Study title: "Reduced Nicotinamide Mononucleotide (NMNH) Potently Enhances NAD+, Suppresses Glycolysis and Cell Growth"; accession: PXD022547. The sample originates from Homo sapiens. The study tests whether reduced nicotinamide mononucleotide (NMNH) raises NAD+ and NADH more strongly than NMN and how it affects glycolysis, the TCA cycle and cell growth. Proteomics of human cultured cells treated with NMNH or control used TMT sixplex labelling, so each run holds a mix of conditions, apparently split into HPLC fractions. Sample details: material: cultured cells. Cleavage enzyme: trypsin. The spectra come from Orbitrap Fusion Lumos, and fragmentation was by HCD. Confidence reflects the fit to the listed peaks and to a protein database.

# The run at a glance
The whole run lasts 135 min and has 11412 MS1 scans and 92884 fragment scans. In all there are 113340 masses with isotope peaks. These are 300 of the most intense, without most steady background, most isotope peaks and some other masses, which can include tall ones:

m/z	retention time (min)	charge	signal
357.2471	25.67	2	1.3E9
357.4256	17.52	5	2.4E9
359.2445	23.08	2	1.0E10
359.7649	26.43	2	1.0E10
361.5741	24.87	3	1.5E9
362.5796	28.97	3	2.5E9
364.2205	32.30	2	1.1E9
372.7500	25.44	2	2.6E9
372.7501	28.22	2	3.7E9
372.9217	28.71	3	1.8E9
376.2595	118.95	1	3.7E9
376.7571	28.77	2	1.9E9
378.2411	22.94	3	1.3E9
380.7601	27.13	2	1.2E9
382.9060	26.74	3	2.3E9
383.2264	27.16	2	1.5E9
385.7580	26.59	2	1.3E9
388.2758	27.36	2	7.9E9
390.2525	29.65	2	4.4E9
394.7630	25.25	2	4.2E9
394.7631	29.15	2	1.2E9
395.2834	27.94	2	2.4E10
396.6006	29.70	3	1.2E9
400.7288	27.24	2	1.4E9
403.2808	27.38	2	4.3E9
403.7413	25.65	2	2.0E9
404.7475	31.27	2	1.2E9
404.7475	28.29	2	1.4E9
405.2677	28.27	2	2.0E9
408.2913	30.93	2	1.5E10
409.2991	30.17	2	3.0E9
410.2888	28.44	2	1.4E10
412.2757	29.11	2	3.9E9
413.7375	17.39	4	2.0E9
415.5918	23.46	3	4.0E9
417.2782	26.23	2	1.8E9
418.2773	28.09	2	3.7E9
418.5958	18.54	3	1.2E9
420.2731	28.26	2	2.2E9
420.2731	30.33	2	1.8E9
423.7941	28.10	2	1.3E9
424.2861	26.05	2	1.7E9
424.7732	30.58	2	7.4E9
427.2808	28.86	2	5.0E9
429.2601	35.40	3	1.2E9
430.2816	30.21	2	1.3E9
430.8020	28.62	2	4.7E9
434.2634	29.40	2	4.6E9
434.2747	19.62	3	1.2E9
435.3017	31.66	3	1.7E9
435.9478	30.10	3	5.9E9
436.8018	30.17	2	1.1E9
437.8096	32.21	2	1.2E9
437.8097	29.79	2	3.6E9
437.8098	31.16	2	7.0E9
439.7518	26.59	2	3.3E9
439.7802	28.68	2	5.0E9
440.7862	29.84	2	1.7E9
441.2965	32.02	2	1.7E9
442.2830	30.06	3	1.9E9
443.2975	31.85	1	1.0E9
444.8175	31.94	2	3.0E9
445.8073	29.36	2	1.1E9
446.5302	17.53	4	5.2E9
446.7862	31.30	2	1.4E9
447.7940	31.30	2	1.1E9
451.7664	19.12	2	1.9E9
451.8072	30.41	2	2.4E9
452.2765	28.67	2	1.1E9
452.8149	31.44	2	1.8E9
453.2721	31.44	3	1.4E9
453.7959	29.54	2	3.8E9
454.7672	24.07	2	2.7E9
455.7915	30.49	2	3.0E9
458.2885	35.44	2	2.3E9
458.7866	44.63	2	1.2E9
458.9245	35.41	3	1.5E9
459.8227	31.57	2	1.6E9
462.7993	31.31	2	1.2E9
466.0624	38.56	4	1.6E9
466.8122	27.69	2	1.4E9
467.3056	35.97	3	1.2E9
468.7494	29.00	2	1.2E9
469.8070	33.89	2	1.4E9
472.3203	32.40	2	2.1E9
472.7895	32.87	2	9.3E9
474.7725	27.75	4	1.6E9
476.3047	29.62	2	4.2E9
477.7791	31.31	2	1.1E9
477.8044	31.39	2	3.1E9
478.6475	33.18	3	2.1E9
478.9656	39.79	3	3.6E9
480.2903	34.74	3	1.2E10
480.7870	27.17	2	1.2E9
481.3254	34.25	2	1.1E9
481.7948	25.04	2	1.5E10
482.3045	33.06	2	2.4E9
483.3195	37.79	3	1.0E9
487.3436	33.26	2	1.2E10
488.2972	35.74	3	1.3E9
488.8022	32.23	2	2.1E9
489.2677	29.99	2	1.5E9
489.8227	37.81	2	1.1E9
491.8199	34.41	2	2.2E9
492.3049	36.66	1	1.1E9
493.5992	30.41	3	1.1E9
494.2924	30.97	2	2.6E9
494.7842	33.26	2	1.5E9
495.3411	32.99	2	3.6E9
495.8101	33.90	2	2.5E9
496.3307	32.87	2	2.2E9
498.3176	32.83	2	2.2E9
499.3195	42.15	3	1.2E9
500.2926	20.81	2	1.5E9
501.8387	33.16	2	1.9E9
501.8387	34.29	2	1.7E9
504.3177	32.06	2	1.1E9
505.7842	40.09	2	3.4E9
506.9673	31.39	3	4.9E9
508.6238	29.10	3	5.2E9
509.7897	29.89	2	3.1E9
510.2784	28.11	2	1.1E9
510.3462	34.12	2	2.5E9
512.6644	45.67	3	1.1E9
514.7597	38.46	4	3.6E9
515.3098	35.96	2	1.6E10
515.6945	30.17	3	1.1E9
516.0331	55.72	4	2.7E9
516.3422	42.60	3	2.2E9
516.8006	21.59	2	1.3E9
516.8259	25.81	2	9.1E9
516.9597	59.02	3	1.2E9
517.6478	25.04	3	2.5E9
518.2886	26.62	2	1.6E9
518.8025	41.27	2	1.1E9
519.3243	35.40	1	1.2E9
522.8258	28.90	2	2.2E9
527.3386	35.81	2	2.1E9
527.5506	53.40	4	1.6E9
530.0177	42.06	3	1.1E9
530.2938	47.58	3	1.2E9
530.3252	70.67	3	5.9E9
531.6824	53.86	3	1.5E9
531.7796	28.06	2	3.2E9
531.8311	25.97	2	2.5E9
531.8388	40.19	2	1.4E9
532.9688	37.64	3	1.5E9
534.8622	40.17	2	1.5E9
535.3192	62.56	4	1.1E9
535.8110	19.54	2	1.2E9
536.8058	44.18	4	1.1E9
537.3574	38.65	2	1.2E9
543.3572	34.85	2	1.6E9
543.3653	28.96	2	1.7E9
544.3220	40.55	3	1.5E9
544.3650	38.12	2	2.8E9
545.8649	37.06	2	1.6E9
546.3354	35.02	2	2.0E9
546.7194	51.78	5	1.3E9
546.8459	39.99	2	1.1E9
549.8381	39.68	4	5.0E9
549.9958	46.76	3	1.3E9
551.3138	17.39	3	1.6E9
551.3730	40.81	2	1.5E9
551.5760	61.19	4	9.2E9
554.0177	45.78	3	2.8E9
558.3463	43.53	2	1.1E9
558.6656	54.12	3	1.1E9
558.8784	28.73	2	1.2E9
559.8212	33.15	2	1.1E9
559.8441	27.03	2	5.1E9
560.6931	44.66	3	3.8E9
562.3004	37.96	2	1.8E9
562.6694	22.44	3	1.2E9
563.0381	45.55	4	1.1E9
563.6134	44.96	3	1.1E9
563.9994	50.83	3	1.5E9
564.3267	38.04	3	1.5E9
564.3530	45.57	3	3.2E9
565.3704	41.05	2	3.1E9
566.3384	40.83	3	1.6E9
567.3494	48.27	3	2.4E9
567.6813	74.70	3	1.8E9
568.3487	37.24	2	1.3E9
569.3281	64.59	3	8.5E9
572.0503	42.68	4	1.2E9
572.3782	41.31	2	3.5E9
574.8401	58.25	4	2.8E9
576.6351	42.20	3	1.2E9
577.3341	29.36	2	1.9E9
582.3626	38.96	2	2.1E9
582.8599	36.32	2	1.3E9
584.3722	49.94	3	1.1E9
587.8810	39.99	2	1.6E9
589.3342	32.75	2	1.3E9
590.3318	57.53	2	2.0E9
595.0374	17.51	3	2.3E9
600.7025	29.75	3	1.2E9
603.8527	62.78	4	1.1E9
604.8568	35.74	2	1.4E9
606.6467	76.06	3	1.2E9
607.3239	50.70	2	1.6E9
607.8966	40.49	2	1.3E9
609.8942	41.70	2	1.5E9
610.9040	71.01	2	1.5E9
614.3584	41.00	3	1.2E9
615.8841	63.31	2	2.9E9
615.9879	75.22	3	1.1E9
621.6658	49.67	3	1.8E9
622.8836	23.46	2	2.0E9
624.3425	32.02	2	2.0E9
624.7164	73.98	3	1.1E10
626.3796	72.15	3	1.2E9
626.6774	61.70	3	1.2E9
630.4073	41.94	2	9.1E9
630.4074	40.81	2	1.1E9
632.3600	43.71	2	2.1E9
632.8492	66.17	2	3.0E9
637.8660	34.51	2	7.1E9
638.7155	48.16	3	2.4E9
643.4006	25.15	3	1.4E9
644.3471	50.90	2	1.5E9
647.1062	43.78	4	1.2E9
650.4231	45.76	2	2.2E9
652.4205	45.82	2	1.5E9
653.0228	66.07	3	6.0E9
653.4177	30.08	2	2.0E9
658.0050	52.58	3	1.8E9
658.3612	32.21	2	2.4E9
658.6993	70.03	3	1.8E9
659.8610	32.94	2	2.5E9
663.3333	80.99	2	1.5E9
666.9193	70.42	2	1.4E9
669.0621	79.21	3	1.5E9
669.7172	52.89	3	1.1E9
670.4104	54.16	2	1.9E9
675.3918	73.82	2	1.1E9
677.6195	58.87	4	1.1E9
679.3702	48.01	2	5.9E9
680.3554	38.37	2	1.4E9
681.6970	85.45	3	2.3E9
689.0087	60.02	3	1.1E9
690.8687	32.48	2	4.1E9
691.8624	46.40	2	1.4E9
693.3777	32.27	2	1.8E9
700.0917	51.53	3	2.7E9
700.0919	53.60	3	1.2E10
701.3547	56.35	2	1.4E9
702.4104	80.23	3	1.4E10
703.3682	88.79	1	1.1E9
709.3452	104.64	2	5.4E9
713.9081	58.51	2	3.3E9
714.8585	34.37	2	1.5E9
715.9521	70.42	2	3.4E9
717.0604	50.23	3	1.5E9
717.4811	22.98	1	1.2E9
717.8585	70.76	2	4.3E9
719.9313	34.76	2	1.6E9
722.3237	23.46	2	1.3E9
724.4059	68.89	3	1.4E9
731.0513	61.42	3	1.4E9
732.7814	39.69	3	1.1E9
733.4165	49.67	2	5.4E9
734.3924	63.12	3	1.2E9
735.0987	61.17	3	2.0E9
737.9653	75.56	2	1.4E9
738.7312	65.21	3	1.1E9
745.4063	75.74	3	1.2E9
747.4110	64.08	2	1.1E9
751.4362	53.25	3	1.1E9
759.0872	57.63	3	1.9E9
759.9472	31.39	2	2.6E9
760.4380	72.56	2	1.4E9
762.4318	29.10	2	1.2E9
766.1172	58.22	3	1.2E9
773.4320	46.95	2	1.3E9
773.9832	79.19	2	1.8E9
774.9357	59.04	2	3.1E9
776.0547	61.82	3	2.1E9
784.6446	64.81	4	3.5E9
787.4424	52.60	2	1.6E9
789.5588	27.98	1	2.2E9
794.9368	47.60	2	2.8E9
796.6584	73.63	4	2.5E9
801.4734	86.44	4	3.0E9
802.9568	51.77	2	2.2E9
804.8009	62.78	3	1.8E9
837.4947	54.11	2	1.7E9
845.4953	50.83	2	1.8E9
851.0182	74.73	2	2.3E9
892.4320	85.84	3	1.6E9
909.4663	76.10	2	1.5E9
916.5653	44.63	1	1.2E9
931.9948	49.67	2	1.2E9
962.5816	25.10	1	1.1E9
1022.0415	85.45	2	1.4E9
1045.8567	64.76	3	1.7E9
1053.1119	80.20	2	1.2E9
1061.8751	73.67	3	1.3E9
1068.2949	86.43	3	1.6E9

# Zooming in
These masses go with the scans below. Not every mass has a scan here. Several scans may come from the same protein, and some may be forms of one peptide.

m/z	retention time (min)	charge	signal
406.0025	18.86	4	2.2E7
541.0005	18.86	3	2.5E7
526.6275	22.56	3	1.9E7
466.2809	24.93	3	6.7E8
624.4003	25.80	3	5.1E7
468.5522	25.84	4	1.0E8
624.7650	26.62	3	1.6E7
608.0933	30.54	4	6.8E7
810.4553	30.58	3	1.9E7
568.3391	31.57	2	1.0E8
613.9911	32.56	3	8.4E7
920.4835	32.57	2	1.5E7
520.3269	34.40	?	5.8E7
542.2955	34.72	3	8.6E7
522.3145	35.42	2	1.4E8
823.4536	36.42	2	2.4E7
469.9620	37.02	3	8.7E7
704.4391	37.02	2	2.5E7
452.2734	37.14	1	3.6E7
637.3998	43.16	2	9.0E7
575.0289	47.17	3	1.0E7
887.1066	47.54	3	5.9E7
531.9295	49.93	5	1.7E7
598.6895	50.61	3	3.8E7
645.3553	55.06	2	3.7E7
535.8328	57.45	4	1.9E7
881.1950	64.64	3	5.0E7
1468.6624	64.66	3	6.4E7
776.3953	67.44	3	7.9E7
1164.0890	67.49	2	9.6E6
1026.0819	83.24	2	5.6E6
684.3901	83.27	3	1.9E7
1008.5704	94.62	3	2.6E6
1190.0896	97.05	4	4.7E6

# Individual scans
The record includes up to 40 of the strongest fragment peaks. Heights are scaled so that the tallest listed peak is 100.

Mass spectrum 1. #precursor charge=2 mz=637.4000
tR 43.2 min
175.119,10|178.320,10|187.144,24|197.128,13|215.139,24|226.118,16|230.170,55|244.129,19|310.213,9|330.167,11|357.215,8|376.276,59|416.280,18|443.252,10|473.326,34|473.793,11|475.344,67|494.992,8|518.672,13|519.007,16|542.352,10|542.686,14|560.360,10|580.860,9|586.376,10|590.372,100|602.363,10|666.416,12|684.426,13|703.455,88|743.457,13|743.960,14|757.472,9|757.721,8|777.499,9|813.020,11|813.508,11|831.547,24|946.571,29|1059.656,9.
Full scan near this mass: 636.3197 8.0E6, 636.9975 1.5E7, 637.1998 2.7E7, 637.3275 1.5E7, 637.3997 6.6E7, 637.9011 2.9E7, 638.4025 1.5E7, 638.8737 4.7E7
Top hit: [+229.1629]-MPLLDVK[+229.1629] [very likely, 90%]
From: Small integral membrane protein 29 (SMIM29, Q86T20)
Matched peaks:
- 376.276: y_1
- 475.344: y_2
- 590.372: y_3
- 703.455: y_4
- 684.426: b_4
- 666.416: b_4-H2O
- 230.170: cleaved tag

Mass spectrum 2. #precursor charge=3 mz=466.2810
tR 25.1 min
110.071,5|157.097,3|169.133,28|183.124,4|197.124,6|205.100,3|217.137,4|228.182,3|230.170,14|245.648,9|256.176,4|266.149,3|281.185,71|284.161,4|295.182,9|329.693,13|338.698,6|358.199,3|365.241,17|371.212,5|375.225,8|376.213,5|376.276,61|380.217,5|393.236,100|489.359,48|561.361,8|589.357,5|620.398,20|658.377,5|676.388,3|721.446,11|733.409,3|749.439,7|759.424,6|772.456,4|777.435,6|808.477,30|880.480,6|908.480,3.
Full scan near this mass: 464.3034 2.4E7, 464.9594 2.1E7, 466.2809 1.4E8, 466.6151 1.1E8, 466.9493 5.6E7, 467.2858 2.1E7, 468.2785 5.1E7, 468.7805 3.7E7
Top hit: unassigned

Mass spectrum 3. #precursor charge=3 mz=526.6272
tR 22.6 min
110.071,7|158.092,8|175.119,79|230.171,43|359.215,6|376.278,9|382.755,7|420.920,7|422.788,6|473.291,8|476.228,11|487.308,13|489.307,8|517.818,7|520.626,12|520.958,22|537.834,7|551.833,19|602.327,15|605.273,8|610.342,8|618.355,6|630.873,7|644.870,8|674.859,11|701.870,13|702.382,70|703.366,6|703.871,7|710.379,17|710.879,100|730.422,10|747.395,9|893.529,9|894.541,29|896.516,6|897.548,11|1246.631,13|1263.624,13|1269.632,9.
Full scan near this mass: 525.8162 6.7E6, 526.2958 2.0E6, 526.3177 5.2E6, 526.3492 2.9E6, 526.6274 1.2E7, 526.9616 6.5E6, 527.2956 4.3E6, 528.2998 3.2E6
Top hit: EK[+229.1629]K[+229.1629]EEWDR [near certain, 99%]
From: FACT complex subunit SSRP1 (SSRP1, Q08945)
Matched peaks:
- 175.119: y_1
- 476.228: y_3
- 605.273: y_4
- 487.308: b_2
- 422.788: b_3++
- 551.833: b_5++
- 644.870: b_6++
- 702.382: b_7++
- 158.092: y_1-NH3
- 520.626: precursor-H2O+++
- 520.958: precursor-NH3+++
- 230.171: cleaved tag

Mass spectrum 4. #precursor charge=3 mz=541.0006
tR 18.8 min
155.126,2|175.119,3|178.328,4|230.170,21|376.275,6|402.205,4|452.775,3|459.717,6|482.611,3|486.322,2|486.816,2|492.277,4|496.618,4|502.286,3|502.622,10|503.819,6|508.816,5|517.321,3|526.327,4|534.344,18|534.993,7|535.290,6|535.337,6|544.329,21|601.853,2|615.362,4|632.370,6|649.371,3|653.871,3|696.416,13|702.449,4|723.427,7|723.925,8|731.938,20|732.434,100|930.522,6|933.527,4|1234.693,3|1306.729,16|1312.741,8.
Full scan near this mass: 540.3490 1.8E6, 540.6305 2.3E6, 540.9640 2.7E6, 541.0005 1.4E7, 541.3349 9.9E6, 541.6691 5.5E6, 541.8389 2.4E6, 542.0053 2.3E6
Top hit: AGK[+229.1629]EK[+229.1629]DGTK[+229.1629] [near certain, 99%]
From: Chromobox protein homolog 3 (CBX3, Q13185)
Matched peaks:
- 376.275: y_1
- 534.344: y_3
- 649.371: y_4
- 503.819: y_5++
- 486.322: b_3
- 615.362: b_4
- 486.816: b_5++
- 544.329: b_6++
- 517.321: y_3-NH3
- 534.993: precursor-H2O+++
- 230.170: cleaved tag

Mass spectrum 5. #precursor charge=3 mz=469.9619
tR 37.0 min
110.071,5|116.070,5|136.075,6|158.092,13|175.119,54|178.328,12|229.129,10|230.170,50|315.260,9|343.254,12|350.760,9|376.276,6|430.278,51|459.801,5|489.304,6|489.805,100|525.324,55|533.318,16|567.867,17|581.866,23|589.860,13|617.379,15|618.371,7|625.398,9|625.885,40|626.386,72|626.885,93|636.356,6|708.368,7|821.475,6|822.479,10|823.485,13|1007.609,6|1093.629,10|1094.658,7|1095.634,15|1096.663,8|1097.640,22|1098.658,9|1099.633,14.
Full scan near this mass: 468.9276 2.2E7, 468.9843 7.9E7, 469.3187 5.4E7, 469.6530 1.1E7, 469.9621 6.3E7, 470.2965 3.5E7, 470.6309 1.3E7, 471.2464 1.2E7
Top hit: [+229.1629]-IK[+229.1629]YDAIAR [near certain, 99%]
From: SNW domain-containing protein 1 (SNW1, Q13573)
Matched peaks:
- 175.119: y_1
- 430.278: y_4
- 708.368: y_6
- 533.318: y_7++
- 343.254: b_1
- 350.760: b_2++
- 489.805: b_4++
- 525.324: b_5++
- 581.866: b_6++
- 617.379: b_7++
- 158.092: y_1-NH3
- 229.129: y_2-NH3
- 315.260: a_1
- 636.356: internal K[+229.1629]YD
- 136.075: immonium Y
- 230.170: cleaved tag

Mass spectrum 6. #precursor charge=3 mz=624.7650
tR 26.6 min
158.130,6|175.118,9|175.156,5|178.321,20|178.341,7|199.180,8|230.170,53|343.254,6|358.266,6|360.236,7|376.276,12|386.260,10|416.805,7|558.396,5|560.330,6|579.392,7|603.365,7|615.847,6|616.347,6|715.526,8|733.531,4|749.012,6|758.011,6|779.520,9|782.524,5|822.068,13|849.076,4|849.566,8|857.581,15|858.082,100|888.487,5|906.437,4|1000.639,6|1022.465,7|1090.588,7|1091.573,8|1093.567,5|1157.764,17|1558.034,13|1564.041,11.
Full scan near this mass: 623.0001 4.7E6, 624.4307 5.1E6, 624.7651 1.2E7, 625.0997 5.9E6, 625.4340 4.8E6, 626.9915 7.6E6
Top hit: [+229.1629]-KK[+229.1629]PVEVK[+229.1629]K[+229.1629] [toss-up, 45%]; else K[+229.1629]K[+229.1629]PVEVK[+229.1629]K[+229.1629] [long shot, 35%]
Same sequence; the site is what is uncertain.
From: FACT complex subunit SSRP1 (SSRP1, Q08945), if the peptide is right
Matched peaks, taking the likeliest candidate:
- 376.276: y_1
- 733.531: y_2
- 416.805: y_3++
- 1157.764: y_6
- 579.392: y_6++
- 758.011: y_7++
- 358.266: b_1
- 715.526: b_2
- 749.012: b_7++
- 230.170: cleaved tag

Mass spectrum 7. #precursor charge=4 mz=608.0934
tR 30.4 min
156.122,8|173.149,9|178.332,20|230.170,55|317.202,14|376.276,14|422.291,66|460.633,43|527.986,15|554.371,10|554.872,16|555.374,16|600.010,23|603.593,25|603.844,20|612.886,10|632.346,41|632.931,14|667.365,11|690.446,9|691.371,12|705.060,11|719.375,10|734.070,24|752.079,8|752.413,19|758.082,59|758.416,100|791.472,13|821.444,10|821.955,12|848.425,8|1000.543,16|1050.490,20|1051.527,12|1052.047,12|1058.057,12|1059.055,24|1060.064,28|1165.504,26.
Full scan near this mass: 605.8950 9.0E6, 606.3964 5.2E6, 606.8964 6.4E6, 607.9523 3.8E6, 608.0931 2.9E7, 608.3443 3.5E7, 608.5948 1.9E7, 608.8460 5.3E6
Top hit: [+229.1629]-SLSDSESDDSK[+229.1629]SK[+229.1629]K[+229.1629] [near certain, 99%]
From: Chromobox protein homolog 3 (CBX3, Q13185)
Matched peaks:
- 376.276: y_1
- 632.931: y_5++
- 422.291: y_5+++
- 690.446: y_6++
- 460.633: y_6+++
- 791.472: y_8++
- 527.986: y_8+++
- 600.010: y_10+++
- 1000.543: y_12++
- 667.365: y_12+++
- 705.060: y_13+++
- 317.202: b_1
- 632.346: b_4
- 719.375: b_5
- 848.425: b_6
- 1050.490: b_8
- 1165.504: b_9
- 603.593: precursor-H2O++++
- 603.844: precursor-NH3++++
- 230.170: cleaved tag

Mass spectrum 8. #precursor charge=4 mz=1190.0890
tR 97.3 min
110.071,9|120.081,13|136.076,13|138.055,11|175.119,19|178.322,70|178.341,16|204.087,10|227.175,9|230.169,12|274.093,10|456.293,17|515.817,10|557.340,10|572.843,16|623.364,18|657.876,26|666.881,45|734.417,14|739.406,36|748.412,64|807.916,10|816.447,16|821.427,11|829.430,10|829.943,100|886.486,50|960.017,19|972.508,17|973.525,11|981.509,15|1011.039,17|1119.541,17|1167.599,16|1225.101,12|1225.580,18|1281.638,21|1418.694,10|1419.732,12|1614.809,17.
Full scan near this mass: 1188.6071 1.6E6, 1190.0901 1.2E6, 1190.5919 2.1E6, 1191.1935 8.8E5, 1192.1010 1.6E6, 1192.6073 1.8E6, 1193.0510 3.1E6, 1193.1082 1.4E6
Top hit: [+229.1629]-K[+229.1629]GGVTENTSYYIFTQC[+57.0215]PDGAFEAFPVHNWYNFTPLAR with an M+1 precursor [very likely, 90%]
From: General transcription factor IIF subunit 1 (GTF2F1, P35269)
Matched peaks:
- 175.119: y_1
- 456.293: y_4
- 557.340: y_5
- 981.509: y_8
- 1167.599: y_9
- 1281.638: y_10
- 1418.694: y_11
- 1614.809: y_13
- 807.916: y_13++
- 1225.101: y_21++
- 515.817: b_6++
- 572.843: b_7++
- 623.364: b_8++
- 666.881: b_9++
- 748.412: b_10++
- 829.943: b_11++
- 886.486: b_12++
- 960.017: b_13++
- 657.876: b_9-H2O++
- 739.406: b_10-H2O++
- 821.427: b_11-NH3++
- 110.071: immonium H
- 120.081: immonium F
- 136.076: immonium Y
- 230.169: cleaved tag

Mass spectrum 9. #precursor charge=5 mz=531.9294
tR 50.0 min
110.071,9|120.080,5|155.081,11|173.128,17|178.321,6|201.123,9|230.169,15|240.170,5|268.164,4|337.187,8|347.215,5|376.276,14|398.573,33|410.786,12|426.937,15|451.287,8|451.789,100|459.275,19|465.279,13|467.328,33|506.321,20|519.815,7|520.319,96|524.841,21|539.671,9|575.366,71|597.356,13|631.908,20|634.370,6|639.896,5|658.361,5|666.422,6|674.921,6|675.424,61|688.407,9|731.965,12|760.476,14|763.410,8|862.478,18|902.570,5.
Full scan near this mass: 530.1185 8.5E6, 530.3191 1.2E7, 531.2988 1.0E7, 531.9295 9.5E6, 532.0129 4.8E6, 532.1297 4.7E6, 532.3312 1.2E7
Top hit: [+229.1629]-IK[+229.1629]SDHPGISITDLSK[+229.1629]K[+229.1629] [near certain, 99%]
From: FACT complex subunit SSRP1 (SSRP1, Q08945)
Matched peaks:
- 376.276: y_1
- 410.786: y_3++
- 467.328: y_4++
- 524.841: y_5++
- 575.366: y_6++
- 631.908: y_7++
- 675.424: y_8++
- 731.965: y_9++
- 760.476: y_10++
- 539.671: y_11+++
- 902.570: b_4
- 451.789: b_4++
- 520.319: b_5++
- 347.215: b_5+++
- 597.356: b_7++
- 398.573: b_7+++
- 465.279: b_9+++
- 666.422: y_8-H2O++
- 688.407: b_9-H2O++
- 155.081: internal PG
- 173.128: internal IS-CO
- 201.123: internal IS
- 268.164: internal PGI
- 110.071: immonium H
- 230.169: cleaved tag

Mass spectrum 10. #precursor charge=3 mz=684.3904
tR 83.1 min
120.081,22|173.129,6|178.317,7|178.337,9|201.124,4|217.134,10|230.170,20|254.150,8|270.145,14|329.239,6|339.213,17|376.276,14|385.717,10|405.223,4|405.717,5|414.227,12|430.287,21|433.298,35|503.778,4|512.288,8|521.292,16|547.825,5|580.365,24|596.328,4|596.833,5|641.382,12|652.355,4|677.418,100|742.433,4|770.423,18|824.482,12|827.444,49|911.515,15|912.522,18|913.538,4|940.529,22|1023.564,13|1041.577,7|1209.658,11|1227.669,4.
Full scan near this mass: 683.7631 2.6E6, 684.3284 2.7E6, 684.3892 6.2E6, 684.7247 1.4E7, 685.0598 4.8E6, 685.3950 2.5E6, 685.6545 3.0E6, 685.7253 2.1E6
Top hit: [+229.1629]-VTPNEGLTVSFPFGK[+229.1629] [near certain, 99%]
From: Protein RRP5 homolog (PDCD11, Q14690)
Matched peaks:
- 376.276: y_1
- 433.298: y_2
- 580.365: y_3
- 677.418: y_4
- 339.213: y_4++
- 824.482: y_5
- 911.515: y_6
- 329.239: b_1
- 430.287: b_2
- 641.382: b_4
- 770.423: b_5
- 827.444: b_6
- 940.529: b_7
- 1041.577: b_8
- 1227.669: b_10
- 1023.564: b_8-H2O
- 1209.658: b_10-H2O
- 742.433: a_5
- 173.129: internal TV-CO
- 201.124: internal TV
- 120.081: immonium F
- 230.170: cleaved tag

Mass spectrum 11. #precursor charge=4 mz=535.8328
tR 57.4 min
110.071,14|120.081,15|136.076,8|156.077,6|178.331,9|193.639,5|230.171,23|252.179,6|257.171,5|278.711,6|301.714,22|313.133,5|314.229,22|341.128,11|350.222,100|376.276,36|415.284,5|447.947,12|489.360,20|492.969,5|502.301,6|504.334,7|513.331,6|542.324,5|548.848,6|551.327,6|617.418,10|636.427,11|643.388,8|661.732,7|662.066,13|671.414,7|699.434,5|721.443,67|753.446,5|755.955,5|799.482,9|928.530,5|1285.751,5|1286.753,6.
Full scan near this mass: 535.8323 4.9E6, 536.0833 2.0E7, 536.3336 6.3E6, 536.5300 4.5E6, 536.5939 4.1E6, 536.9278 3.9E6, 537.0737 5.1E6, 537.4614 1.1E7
Top hit: [+229.1629]-RVVN[+0.9840]GK[+229.1629]VEYFLK[+229.1629] [near certain, 98%]
From: Chromobox protein homolog 3 (CBX3, Q13185)
Matched peaks:
- 376.276: y_1
- 489.360: y_2
- 636.427: y_3
- 928.530: y_5
- 721.443: y_8++
- 193.639: b_1++
- 699.434: b_4
- 350.222: b_4++
- 671.414: b_8++
- 447.947: b_8+++
- 502.301: b_9+++
- 551.327: b_10+++
- 548.848: b_6-NH3++
- 415.284: internal GK[+229.1629]
- 120.081: immonium F
- 136.076: immonium Y
- 230.171: cleaved tag

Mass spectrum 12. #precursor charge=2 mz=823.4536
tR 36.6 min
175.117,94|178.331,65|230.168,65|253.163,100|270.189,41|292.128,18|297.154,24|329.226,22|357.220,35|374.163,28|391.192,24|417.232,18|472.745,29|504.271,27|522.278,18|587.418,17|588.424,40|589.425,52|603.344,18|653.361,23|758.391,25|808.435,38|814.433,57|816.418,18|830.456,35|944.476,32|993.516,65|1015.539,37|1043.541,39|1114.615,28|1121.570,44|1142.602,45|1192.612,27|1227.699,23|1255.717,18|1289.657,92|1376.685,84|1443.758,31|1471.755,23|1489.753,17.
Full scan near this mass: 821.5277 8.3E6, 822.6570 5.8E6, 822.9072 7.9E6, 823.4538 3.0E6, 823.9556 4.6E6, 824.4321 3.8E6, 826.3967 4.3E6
Top hit: LRSPAQYQVVLSER [near certain, 99%]
From: Nicotinate phosphoribosyltransferase (NAPRT, Q6XQN6)
Matched peaks:
- 175.117: y_1
- 391.192: y_3
- 504.271: y_4
- 603.344: y_5
- 830.456: y_7
- 993.516: y_8
- 1121.570: y_9
- 1192.612: y_10
- 1289.657: y_11
- 1376.685: y_12
- 270.189: b_2
- 357.220: b_3
- 653.361: b_6
- 816.418: b_7
- 944.476: b_8
- 472.745: b_8++
- 1043.541: b_9
- 522.278: b_9++
- 1142.602: b_10
- 1255.717: b_11
- 1471.755: b_13
- 374.163: y_3-NH3
- 758.391: y_13-NH3++
- 253.163: b_2-NH3
- 329.226: a_3
- 1227.699: a_11
- 814.433: precursor-H2O++
- 297.154: internal PAQ

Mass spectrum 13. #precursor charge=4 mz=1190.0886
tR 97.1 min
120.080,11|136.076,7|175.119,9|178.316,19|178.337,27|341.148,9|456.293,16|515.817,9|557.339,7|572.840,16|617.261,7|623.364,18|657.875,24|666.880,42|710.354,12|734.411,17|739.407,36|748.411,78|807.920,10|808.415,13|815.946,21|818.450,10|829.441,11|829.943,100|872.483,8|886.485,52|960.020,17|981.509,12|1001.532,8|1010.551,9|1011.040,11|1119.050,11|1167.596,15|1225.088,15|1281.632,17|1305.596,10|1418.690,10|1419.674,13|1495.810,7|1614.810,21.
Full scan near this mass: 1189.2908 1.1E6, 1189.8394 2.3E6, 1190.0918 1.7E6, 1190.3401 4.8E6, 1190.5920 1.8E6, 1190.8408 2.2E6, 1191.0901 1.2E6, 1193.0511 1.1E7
Top hit: [+229.1629]-K[+229.1629]GGVTENTSYYIFTQC[+57.0215]PDGAFEAFPVHNWYNFTPLAR with an M+1 precursor [near certain, 99%]
From: General transcription factor IIF subunit 1 (GTF2F1, P35269)
Matched peaks:
- 175.119: y_1
- 456.293: y_4
- 557.339: y_5
- 818.450: y_7
- 981.509: y_8
- 1167.596: y_9
- 1281.632: y_10
- 1418.690: y_11
- 1614.810: y_13
- 807.920: y_13++
- 1119.050: y_19++
- 1225.088: y_21++
- 1419.674: y_24++
- 515.817: b_6++
- 572.840: b_7++
- 623.364: b_8++
- 666.880: b_9++
- 1495.810: b_10
- 748.411: b_10++
- 829.943: b_11++
- 886.485: b_12++
- 960.020: b_13++
- 1010.551: b_14++
- 657.875: b_9-H2O++
- 739.407: b_10-H2O++
- 1001.532: b_14-H2O++
- 341.148: internal PDGA
- 120.080: immonium F
- 136.076: immonium Y
- 808.415: y_13++ isotope

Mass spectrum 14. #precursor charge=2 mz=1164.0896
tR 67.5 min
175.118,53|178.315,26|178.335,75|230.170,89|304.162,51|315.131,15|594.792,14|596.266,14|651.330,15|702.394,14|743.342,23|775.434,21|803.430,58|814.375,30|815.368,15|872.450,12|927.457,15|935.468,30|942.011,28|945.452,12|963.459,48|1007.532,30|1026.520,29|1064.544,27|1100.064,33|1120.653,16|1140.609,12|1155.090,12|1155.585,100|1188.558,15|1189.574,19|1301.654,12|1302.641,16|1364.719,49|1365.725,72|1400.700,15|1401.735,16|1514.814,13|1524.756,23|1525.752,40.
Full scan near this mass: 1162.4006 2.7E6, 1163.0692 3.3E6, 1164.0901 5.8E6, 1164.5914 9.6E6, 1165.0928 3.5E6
Top hit: EANMK[+229.1629]C[+57.0215]PQIVIAFYEER [near certain, 99%]
From: Chromobox protein homolog 3 (CBX3, Q13185)
Matched peaks:
- 175.118: y_1
- 304.162: y_2
- 596.266: y_4
- 743.342: y_5
- 814.375: y_6
- 927.457: y_7
- 1026.520: y_8
- 1364.719: y_11
- 1524.756: y_12
- 315.131: b_3
- 803.430: b_5
- 963.459: b_6
- 1188.558: b_8
- 594.792: b_8++
- 1301.654: b_9
- 651.330: b_9++
- 1400.700: b_10
- 945.452: b_6-H2O
- 775.434: a_5
- 935.468: a_6
- 1155.090: precursor-H2O++
- 1155.585: precursor-NH3++
- 230.170: cleaved tag
- 1365.725: y_11 isotope
- 1525.752: y_12 isotope

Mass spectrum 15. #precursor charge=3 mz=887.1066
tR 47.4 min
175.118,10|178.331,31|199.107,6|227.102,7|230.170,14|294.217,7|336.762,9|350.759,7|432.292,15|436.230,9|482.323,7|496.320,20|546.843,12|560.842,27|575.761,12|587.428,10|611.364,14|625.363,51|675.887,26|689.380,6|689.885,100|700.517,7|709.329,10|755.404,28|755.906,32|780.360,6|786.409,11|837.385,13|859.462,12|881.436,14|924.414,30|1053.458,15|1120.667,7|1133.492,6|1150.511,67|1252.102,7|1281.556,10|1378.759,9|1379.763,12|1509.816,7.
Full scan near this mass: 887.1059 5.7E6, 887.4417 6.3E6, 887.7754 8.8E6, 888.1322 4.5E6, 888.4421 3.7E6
Top hit: [+229.1629]-K[+229.1629]IYQEEEMPESGAGSEFNR [near certain, 99%]
From: General transcription factor IIF subunit 1 (GTF2F1, P35269)
Matched peaks:
- 175.118: y_1
- 436.230: y_3
- 709.329: y_6
- 780.360: y_7
- 837.385: y_8
- 924.414: y_9
- 1053.458: y_10
- 1150.511: y_11
- 575.761: y_11++
- 1281.556: y_12
- 587.428: b_1
- 294.217: b_1++
- 700.517: b_2
- 350.759: b_2++
- 432.292: b_3++
- 496.320: b_4++
- 1120.667: b_5
- 560.842: b_5++
- 625.363: b_6++
- 1378.759: b_7
- 689.885: b_7++
- 1509.816: b_8
- 755.404: b_8++
- 1133.492: y_11-NH3
- 881.436: precursor-NH3+++
- 199.107: internal PE-CO
- 227.102: internal PE
- 230.170: cleaved tag
- 755.906: b_8++ isotope
- 1379.763: b_7 isotope

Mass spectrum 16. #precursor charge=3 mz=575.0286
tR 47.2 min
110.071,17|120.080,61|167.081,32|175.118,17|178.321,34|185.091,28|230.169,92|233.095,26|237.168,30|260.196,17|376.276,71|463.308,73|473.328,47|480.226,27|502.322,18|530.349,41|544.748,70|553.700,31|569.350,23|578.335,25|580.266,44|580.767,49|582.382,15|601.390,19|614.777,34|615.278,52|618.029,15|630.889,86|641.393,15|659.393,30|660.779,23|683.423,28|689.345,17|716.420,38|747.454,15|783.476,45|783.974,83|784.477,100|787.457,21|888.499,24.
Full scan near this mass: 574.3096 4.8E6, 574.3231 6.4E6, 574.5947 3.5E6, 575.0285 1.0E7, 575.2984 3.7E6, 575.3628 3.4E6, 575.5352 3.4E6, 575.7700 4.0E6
Top hit: [+229.1629]-QGIIFK[+229.1629]N[+0.9840]SK[+229.1629] [near certain, 98%]
From: FACT complex subunit SSRP1 (SSRP1, Q08945)
Matched peaks:
- 376.276: y_1
- 463.308: y_2
- 578.335: y_3
- 683.423: y_8++
- 630.889: b_7++
- 569.350: precursor-NH3+++
- 120.080: immonium F
- 230.169: cleaved tag

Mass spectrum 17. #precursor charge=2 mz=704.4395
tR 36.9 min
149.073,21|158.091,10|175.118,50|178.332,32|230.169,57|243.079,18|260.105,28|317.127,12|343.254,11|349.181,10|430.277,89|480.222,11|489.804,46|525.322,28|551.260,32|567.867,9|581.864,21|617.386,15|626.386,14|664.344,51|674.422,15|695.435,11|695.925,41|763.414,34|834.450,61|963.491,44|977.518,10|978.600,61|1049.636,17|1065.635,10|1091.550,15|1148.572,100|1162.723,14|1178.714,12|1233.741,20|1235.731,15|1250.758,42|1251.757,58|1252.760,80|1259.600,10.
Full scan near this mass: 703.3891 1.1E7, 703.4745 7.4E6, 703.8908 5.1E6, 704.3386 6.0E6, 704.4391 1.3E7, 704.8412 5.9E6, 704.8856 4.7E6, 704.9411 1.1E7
Same neutral mass as scan 5, in a different charge state and at about the same time. Shared peaks include that scan's b_1, b_4++, b_5++, b_6++, b_7++, y_1 and y_4.
Top hit: [+229.1629]-IK[+229.1629]YDAIAR [near certain, 99%]
From: SNW domain-containing protein 1 (SNW1, Q13573)
Matched peaks:
- 175.118: y_1
- 430.277: y_4
- 343.254: b_1
- 978.600: b_4
- 489.804: b_4++
- 1049.636: b_5
- 525.322: b_5++
- 1162.723: b_6
- 581.864: b_6++
- 617.386: b_7++
- 158.091: y_1-NH3
- 695.435: precursor-H2O++
- 695.925: precursor-NH3++
- 230.169: cleaved tag

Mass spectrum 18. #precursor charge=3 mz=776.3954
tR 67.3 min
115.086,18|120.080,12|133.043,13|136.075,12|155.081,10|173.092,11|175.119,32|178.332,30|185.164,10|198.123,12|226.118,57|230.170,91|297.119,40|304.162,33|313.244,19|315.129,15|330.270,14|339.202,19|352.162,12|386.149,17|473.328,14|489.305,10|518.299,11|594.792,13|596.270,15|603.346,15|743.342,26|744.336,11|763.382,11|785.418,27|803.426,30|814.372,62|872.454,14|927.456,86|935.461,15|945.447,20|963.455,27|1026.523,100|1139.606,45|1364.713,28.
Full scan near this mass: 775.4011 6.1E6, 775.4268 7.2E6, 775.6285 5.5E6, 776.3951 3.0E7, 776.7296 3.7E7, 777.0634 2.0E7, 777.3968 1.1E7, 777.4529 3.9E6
Same neutral mass as scan 14, in a different charge state and at about the same time. The peaks in common include scan 14's y_1, y_2, y_4, y_5, y_6, y_7, y_8 and y_11.
Top hit: EANMK[+229.1629]C[+57.0215]PQIVIAFYEER [near certain, 99%]
From: Chromobox protein homolog 3 (CBX3, Q13185)
Matched peaks:
- 175.119: y_1
- 304.162: y_2
- 596.270: y_4
- 743.342: y_5
- 814.372: y_6
- 927.456: y_7
- 1026.523: y_8
- 1139.606: y_9
- 1364.713: y_11
- 315.129: b_3
- 803.426: b_5
- 963.455: b_6
- 594.792: b_8++
- 297.119: b_3-H2O
- 785.418: b_5-H2O
- 945.447: b_6-H2O
- 173.092: a_2
- 935.461: a_6
- 198.123: internal PQ-CO
- 226.118: internal PQ
- 339.202: internal PQI
- 386.149: internal C[+57.0215]PQ
- 489.305: internal MK[+229.1629]
- 518.299: internal K[+229.1629]C[+57.0215]
- 603.346: internal NMK[+229.1629]
- 763.382: internal NMK[+229.1629]C[+57.0215]
- 120.080: immonium F
- 133.043: immonium C(cam)
- 136.075: immonium Y
- 230.170: cleaved tag

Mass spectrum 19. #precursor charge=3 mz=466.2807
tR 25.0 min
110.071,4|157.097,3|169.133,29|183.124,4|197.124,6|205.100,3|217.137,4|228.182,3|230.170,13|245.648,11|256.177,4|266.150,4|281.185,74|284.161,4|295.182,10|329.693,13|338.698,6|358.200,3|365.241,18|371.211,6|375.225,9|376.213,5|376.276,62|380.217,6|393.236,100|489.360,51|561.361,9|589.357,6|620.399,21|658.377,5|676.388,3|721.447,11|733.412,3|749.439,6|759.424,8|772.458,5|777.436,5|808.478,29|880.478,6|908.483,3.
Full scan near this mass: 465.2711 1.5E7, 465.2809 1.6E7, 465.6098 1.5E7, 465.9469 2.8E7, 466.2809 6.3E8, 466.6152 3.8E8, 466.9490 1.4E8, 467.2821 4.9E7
Top hit: no reliable match

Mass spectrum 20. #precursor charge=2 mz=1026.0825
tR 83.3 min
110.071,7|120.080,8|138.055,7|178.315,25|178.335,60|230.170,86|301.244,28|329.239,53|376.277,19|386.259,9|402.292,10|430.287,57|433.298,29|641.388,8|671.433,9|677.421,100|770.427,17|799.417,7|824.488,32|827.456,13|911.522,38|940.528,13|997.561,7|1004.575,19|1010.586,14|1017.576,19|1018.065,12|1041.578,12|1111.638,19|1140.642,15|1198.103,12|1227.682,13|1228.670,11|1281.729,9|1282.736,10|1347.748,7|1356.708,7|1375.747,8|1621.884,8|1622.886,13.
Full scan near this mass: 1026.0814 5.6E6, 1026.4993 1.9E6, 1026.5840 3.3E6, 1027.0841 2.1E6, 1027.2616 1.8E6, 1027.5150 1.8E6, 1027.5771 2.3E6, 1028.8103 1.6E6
The same neutral mass as scan 10, in a different charge state and at about the same time. Shared peaks include that scan's b_7, b_8, b_10, y_1, y_2, y_4, y_5 and y_6.
Top hit: [+229.1629]-VTPNEGLTVSFPFGK[+229.1629] [near certain, 99%]
From: Protein RRP5 homolog (PDCD11, Q14690)
Matched peaks:
- 376.277: y_1
- 433.298: y_2
- 677.421: y_4
- 824.488: y_5
- 911.522: y_6
- 1010.586: y_7
- 1111.638: y_8
- 1621.884: y_13
- 329.239: b_1
- 430.287: b_2
- 641.388: b_4
- 770.427: b_5
- 827.456: b_6
- 940.528: b_7
- 1041.578: b_8
- 1140.642: b_9
- 1227.682: b_10
- 301.244: a_1
- 402.292: a_2
- 1017.576: precursor-NH3++
- 120.080: immonium F
- 230.170: cleaved tag
- 1622.886: y_13 isotope

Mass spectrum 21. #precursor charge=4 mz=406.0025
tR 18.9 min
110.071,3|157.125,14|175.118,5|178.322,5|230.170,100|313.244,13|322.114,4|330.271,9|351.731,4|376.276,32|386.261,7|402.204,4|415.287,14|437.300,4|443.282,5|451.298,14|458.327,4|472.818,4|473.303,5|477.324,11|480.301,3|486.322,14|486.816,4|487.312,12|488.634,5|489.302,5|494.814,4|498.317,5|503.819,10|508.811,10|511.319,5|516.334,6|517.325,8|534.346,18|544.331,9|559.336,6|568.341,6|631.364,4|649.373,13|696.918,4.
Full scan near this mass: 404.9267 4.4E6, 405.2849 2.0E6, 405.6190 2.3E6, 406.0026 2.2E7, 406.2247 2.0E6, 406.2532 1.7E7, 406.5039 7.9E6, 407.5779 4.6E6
The same neutral mass as scan 4, at another charge and at about the same time. The peaks in common include that scan's b_3, b_5++, b_6++, y_1, y_3, y_4 and y_5++.
Top hit: AGK[+229.1629]EK[+229.1629]DGTK[+229.1629] [near certain, 99%]
From: Chromobox protein homolog 3 (CBX3, Q13185)
Matched peaks:
- 376.276: y_1
- 477.324: y_2
- 534.346: y_3
- 649.373: y_4
- 503.819: y_5++
- 568.341: y_6++
- 498.317: y_7+++
- 517.325: y_8+++
- 486.322: b_3
- 486.816: b_5++
- 544.331: b_6++
- 516.334: y_3-H2O
- 631.364: y_4-H2O
- 494.814: y_5-H2O++
- 559.336: y_6-H2O++
- 458.327: a_3
- 230.170: cleaved tag

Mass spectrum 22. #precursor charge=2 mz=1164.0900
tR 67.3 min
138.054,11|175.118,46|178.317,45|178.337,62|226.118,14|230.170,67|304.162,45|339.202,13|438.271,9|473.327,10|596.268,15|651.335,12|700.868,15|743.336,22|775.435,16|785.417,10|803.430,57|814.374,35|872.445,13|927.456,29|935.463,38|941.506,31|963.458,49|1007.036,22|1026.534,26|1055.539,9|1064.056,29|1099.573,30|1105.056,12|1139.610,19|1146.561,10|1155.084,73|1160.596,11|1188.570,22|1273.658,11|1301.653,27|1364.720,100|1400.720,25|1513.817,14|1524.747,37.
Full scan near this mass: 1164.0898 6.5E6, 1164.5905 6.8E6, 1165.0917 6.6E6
Same precursor as scan 14 and at about the same time. Shared peaks include scan 14's y_2, y_4, y_5, y_6, y_7, y_8, y_11 and y_12.
Top hit: EANMK[+229.1629]C[+57.0215]PQIVIAFYEER [near certain, 99%]
From: Chromobox protein homolog 3 (CBX3, Q13185)
Matched peaks:
- 175.118: y_1
- 304.162: y_2
- 596.268: y_4
- 743.336: y_5
- 814.374: y_6
- 927.456: y_7
- 1026.534: y_8
- 1139.610: y_9
- 1364.720: y_11
- 1524.747: y_12
- 941.506: y_13++
- 1007.036: y_14++
- 1064.056: y_15++
- 1099.573: y_16++
- 803.430: b_5
- 963.458: b_6
- 1188.570: b_8
- 1301.653: b_9
- 651.335: b_9++
- 1400.720: b_10
- 700.868: b_10++
- 1513.817: b_11
- 1055.539: y_15-NH3++
- 785.417: b_5-H2O
- 775.435: a_5
- 935.463: a_6
- 1273.658: a_9
- 1155.084: precursor-H2O++
- 226.118: internal PQ
- 339.202: internal PQI
- 438.271: internal PQIV
- 230.170: cleaved tag

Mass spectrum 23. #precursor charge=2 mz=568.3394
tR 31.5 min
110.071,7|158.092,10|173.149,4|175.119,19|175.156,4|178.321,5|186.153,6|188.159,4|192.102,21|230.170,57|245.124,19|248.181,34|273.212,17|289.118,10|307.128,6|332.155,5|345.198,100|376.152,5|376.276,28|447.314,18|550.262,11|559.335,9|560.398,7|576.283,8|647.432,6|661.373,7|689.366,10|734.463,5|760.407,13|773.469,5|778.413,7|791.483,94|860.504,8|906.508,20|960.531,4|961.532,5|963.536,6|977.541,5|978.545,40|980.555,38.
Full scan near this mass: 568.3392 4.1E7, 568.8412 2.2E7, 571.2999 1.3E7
Top hit: [+229.1629]-DGSLSAK[+229.1629] [very likely, 85%]; else [+229.1629]-DGSSLAK[+229.1629] [long shot, 15%]
The peaks leave doubt about the order of one residue pair.
From: PHD and RING finger domain-containing protein 1 (PHRF1, Q9P1Y6) (or a close relative)
Matched peaks, taking the likeliest candidate:
- 376.276: y_1
- 447.314: y_2
- 647.432: y_4
- 734.463: y_5
- 791.483: y_6
- 345.198: b_1
- 689.366: b_5
- 760.407: b_6
- 773.469: y_6-H2O
- 661.373: a_5
- 559.335: precursor-H2O++
- 230.170: cleaved tag

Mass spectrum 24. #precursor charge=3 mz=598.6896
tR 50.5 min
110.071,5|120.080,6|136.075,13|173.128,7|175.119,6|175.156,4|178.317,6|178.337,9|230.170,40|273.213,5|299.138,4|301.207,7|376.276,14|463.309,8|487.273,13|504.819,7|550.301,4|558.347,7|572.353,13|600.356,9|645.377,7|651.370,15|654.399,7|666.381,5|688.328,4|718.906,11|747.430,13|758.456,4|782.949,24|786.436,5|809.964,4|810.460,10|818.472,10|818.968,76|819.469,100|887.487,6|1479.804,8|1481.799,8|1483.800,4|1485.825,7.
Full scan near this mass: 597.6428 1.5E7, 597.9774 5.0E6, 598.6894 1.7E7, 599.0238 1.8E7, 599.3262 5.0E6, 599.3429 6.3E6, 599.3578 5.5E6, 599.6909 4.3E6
Top hit: [+229.1629]-AGEIWK[+229.1629]GMSK[+229.1629] [near certain, 99%]
From: FACT complex subunit SSRP1 (SSRP1, Q08945)
Matched peaks:
- 376.276: y_1
- 463.309: y_2
- 651.370: y_4
- 504.819: y_5++
- 654.399: y_7++
- 747.430: y_9++
- 301.207: b_1
- 487.273: b_3
- 600.356: b_4
- 786.436: b_5
- 572.353: b_6++
- 666.381: b_8++
- 273.213: a_1
- 230.170: cleaved tag

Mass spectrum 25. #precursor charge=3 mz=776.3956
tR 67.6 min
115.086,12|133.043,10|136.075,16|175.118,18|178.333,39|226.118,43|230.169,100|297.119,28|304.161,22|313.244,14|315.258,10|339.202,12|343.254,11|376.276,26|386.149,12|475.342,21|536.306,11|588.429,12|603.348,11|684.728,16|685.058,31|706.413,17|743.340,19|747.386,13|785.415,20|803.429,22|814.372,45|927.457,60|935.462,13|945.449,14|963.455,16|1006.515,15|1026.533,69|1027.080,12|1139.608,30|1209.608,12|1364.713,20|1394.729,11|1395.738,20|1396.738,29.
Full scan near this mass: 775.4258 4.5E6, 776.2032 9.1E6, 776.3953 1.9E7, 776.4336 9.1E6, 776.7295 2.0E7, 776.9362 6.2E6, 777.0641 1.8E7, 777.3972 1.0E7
The same neutral mass as scan 14, at another charge and at about the same time. Recurring here: scan 14's b_6, y_1, y_2, y_5, y_6, y_7, y_8 and y_11.
Top hit: EANMK[+229.1629]C[+57.0215]PQIVIAFYEER [near certain, 99%]
From: Chromobox protein homolog 3 (CBX3, Q13185)
Matched peaks:
- 175.118: y_1
- 304.161: y_2
- 743.340: y_5
- 814.372: y_6
- 927.457: y_7
- 1026.533: y_8
- 1139.608: y_9
- 1364.713: y_11
- 803.429: b_5
- 963.455: b_6
- 297.119: b_3-H2O
- 785.415: b_5-H2O
- 945.449: b_6-H2O
- 935.462: a_6
- 226.118: internal PQ
- 339.202: internal PQI
- 386.149: internal C[+57.0215]PQ
- 603.348: internal NMK[+229.1629]
- 133.043: immonium C(cam)
- 136.075: immonium Y
- 230.169: cleaved tag

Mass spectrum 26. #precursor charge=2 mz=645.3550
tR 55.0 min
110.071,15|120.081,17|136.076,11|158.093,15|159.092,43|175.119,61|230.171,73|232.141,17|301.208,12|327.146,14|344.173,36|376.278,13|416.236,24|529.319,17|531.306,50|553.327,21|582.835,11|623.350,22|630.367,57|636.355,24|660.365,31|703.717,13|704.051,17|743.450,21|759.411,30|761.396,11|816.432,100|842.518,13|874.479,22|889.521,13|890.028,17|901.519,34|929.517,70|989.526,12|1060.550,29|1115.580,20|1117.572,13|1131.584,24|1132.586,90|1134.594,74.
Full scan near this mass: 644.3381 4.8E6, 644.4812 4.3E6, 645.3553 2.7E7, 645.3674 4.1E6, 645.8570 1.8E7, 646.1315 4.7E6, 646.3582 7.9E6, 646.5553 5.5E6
Top hit: [+229.1629]-GELTEGIWR [near certain, 99%]
From: FACT complex subunit SSRP1 (SSRP1, Q08945)
Matched peaks:
- 175.119: y_1
- 531.306: y_4
- 761.396: y_6
- 874.479: y_7
- 416.236: b_2
- 529.319: b_3
- 630.367: b_4
- 759.411: b_5
- 816.432: b_6
- 929.517: b_7
- 158.093: y_1-NH3
- 344.173: y_2-NH3
- 901.519: a_7
- 636.355: precursor-H2O++
- 159.092: immonium W
- 230.171: cleaved tag

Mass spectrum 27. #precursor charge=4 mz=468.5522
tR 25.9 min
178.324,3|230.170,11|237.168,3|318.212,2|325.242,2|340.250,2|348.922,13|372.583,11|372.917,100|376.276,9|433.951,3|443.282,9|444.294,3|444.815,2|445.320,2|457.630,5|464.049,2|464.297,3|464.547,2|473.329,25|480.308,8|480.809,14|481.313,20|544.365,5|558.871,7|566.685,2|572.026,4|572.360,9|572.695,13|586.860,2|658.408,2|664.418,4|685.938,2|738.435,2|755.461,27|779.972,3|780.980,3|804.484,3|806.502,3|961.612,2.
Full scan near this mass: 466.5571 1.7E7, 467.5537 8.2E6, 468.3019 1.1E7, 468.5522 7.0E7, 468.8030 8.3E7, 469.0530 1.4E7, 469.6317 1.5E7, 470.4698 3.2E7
Top hit: [+229.1629]-K[+229.1629]GK[+229.1629]DPNAPK[+229.1629] [near certain, 99%]
From: FACT complex subunit SSRP1 (SSRP1, Q08945)
Matched peaks:
- 376.276: y_1
- 473.329: y_2
- 237.168: y_2++
- 544.365: y_3
- 658.408: y_4
- 755.461: y_5
- 558.871: b_4++
- 372.917: b_4+++
- 664.418: b_6++
- 443.282: b_6+++
- 738.435: y_5-NH3
- 464.049: precursor-H2O++++
- 464.297: precursor-NH3++++
- 230.170: cleaved tag
- 464.547: precursor-NH3++++ isotope

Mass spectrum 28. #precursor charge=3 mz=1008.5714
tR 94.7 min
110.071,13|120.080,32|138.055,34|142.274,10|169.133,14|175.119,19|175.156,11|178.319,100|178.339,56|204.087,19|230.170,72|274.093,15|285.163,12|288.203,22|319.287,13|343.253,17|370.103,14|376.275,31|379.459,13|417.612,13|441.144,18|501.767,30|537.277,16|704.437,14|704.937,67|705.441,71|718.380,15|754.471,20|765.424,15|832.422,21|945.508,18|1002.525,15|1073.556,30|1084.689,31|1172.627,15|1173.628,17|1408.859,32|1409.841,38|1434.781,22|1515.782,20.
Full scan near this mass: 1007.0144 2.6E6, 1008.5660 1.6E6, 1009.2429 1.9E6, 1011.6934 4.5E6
Top hit: [+229.1629]-LSC[+57.0215]QNLGAVLDDVPVQGFFK[+229.1629]K[+229.1629] with an M+1 precursor [near certain, 99%]
From: Protein RRP5 homolog (PDCD11, Q14690)
Matched peaks:
- 376.275: y_1
- 1084.689: y_5
- 1408.859: y_8
- 704.937: y_8++
- 754.471: y_9++
- 343.253: b_1
- 718.380: b_4
- 832.422: b_5
- 945.508: b_6
- 1002.525: b_7
- 1073.556: b_8
- 1172.627: b_9
- 1515.782: b_12
- 120.080: immonium F
- 230.170: cleaved tag
- 705.441: y_8++ isotope
- 1173.628: b_9 isotope

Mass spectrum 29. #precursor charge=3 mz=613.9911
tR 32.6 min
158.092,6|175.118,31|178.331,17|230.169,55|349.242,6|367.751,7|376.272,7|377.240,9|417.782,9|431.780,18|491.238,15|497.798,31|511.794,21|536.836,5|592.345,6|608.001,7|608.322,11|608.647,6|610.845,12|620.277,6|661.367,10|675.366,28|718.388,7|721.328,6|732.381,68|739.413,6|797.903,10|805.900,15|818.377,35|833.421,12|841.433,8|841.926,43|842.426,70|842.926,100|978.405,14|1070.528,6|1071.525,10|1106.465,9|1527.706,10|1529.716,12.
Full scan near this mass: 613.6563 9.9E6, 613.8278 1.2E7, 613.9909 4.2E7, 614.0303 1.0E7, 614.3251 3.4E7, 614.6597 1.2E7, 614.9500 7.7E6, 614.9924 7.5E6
Top hit: [+229.1629]-FK[+229.1629]QC[+57.0215]PTENMAR [near certain, 99%]
From: U4/U6 small nuclear ribonucleoprotein Prp3 (PRPF3, O43395)
Matched peaks:
- 175.118: y_1
- 491.238: y_4
- 620.277: y_5
- 721.328: y_6
- 818.377: y_7
- 978.405: y_8
- 1106.465: y_9
- 377.240: b_1
- 367.751: b_2++
- 431.780: b_3++
- 511.794: b_4++
- 610.845: b_6++
- 675.366: b_7++
- 732.381: b_8++
- 797.903: b_9++
- 833.421: b_10++
- 158.092: y_1-NH3
- 349.242: a_1
- 608.322: precursor-NH3+++
- 230.169: cleaved tag

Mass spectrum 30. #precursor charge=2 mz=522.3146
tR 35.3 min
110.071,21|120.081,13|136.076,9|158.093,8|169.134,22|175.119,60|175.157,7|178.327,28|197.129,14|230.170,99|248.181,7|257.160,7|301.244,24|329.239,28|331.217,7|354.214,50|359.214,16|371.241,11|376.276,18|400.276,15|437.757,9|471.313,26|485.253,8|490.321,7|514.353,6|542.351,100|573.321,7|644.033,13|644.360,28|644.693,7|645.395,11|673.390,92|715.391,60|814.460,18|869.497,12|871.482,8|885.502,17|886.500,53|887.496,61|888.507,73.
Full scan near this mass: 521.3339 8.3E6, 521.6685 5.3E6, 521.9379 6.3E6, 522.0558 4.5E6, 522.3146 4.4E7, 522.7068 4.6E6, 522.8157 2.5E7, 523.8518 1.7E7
Top hit: [+229.1629]-VAAAMPVR [near certain, 99%]
From: SNW domain-containing protein 1 (SNW1, Q13573)
Matched peaks:
- 175.119: y_1
- 371.241: y_3
- 573.321: y_5
- 644.360: y_6
- 715.391: y_7
- 329.239: b_1
- 400.276: b_2
- 471.313: b_3
- 542.351: b_4
- 673.390: b_5
- 158.093: y_1-NH3
- 257.160: y_2-NH3
- 354.214: y_3-NH3
- 485.253: y_4-NH3
- 301.244: a_1
- 514.353: a_4
- 645.395: a_5
- 169.134: internal PV-CO
- 197.129: internal PV
- 230.170: cleaved tag

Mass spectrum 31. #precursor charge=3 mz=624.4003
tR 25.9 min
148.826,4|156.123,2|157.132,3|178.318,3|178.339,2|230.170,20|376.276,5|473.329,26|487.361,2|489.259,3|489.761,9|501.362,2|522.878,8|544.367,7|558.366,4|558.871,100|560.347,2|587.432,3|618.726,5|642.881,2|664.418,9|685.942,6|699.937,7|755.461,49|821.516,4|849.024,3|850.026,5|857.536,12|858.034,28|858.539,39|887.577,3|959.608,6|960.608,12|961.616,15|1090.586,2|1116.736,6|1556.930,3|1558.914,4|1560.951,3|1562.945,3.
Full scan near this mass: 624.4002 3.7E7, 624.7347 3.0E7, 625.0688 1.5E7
The same neutral mass as scan 27, at another charge and at about the same time. Recurring here: that scan's b_4++, b_6++, y_1, y_2, y_3 and y_5.
Top hit: [+229.1629]-K[+229.1629]GK[+229.1629]DPNAPK[+229.1629] [near certain, 99%]
From: FACT complex subunit SSRP1 (SSRP1, Q08945)
Matched peaks:
- 376.276: y_1
- 473.329: y_2
- 544.367: y_3
- 755.461: y_5
- 642.881: y_8++
- 587.432: b_1
- 501.362: b_3++
- 1116.736: b_4
- 558.871: b_4++
- 664.418: b_6++
- 699.937: b_7++
- 618.726: precursor-NH3+++
- 230.170: cleaved tag

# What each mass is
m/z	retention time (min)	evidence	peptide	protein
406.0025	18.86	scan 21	AGK[+229.1629]EK[+229.1629]DGTK[+229.1629]	CBX3
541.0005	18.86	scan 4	AGK[+229.1629]EK[+229.1629]DGTK[+229.1629]	CBX3
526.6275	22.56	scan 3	EK[+229.1629]K[+229.1629]EEWDR	SSRP1
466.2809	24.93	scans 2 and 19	unlabelled	-
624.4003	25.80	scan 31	[+229.1629]-K[+229.1629]GK[+229.1629]DPNAPK[+229.1629]	SSRP1
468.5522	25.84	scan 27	[+229.1629]-K[+229.1629]GK[+229.1629]DPNAPK[+229.1629]	SSRP1
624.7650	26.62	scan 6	[+229.1629]-KK[+229.1629]PVEVK[+229.1629]K[+229.1629] (only a guess)	SSRP1, if the peptide is right
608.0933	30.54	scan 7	[+229.1629]-SLSDSESDDSK[+229.1629]SK[+229.1629]K[+229.1629]	CBX3
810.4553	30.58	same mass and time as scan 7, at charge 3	[+229.1629]-SLSDSESDDSK[+229.1629]SK[+229.1629]K[+229.1629]	CBX3
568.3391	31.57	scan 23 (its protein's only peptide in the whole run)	[+229.1629]-DGSLSAK[+229.1629]	PHRF1 (or a close relative) (rests on one peptide)
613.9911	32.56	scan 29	[+229.1629]-FK[+229.1629]QC[+57.0215]PTENMAR	PRPF3
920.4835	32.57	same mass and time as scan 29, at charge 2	[+229.1629]-FK[+229.1629]QC[+57.0215]PTENMAR	PRPF3
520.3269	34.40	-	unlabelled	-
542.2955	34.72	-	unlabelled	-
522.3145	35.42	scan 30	[+229.1629]-VAAAMPVR	SNW1
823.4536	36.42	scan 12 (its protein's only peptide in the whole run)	LRSPAQYQVVLSER	NAPRT (rests on one peptide)
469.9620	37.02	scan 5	[+229.1629]-IK[+229.1629]YDAIAR	SNW1
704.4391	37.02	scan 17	[+229.1629]-IK[+229.1629]YDAIAR	SNW1
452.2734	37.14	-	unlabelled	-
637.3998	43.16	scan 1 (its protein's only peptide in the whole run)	[+229.1629]-MPLLDVK[+229.1629]	SMIM29 (rests on one peptide)
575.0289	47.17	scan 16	[+229.1629]-QGIIFK[+229.1629]N[+0.9840]SK[+229.1629]	SSRP1
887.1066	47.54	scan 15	[+229.1629]-K[+229.1629]IYQEEEMPESGAGSEFNR	GTF2F1
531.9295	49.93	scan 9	[+229.1629]-IK[+229.1629]SDHPGISITDLSK[+229.1629]K[+229.1629]	SSRP1
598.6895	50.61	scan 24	[+229.1629]-AGEIWK[+229.1629]GMSK[+229.1629]	SSRP1
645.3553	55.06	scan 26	[+229.1629]-GELTEGIWR	SSRP1
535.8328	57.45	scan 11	[+229.1629]-RVVN[+0.9840]GK[+229.1629]VEYFLK[+229.1629]	CBX3
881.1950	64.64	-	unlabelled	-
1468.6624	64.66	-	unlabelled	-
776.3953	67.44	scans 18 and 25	EANMK[+229.1629]C[+57.0215]PQIVIAFYEER	CBX3
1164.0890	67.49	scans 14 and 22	EANMK[+229.1629]C[+57.0215]PQIVIAFYEER	CBX3
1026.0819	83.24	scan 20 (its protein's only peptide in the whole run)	[+229.1629]-VTPNEGLTVSFPFGK[+229.1629]	PDCD11 (rests on one peptide)
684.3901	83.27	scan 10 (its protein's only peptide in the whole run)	[+229.1629]-VTPNEGLTVSFPFGK[+229.1629]	PDCD11 (rests on one peptide)
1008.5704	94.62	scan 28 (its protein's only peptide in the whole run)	[+229.1629]-LSC[+57.0215]QNLGAVLDDVPVQGFFK[+229.1629]K[+229.1629] with an M+1 precursor	PDCD11 (rests on one peptide)
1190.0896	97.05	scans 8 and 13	[+229.1629]-K[+229.1629]GGVTENTSYYIFTQC[+57.0215]PDGAFEAFPVHNWYNFTPLAR with an M+1 precursor	GTF2F1

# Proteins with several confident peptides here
- Scans 3, 9, 16, 24, 26, 27 and 31: 6 peptides of FACT complex subunit SSRP1 (SSRP1, Q08945). These scans cover residues 28-36, 46-54, 540-548 and 565-598 of its 709 residues. Scan 6 may belong here too.
- Scans 4, 7, 11, 14, 18, 21, 22 and 25: 4 peptides of Chromobox protein homolog 3 (CBX3, Q13185). These scans cover residues 39-50, 82-90, 93-106 and 155-171 of its 183 residues.
- Scans 5, 17 and 30: 2 peptides of SNW domain-containing protein 1 (SNW1, Q13573). These scans cover residues 96-103 and 159-166 of its 536 residues.
- Scans 8, 13 and 15: 2 peptides of General transcription factor IIF subunit 1 (GTF2F1, P35269). These scans cover residues 55-73 and 115-151 of its 517 residues.
- Scans 10, 20 and 28: 2 peptides of Protein RRP5 homolog (PDCD11, Q14690). These scans cover residues 359-379 and 1240-1254 of its 1871 residues.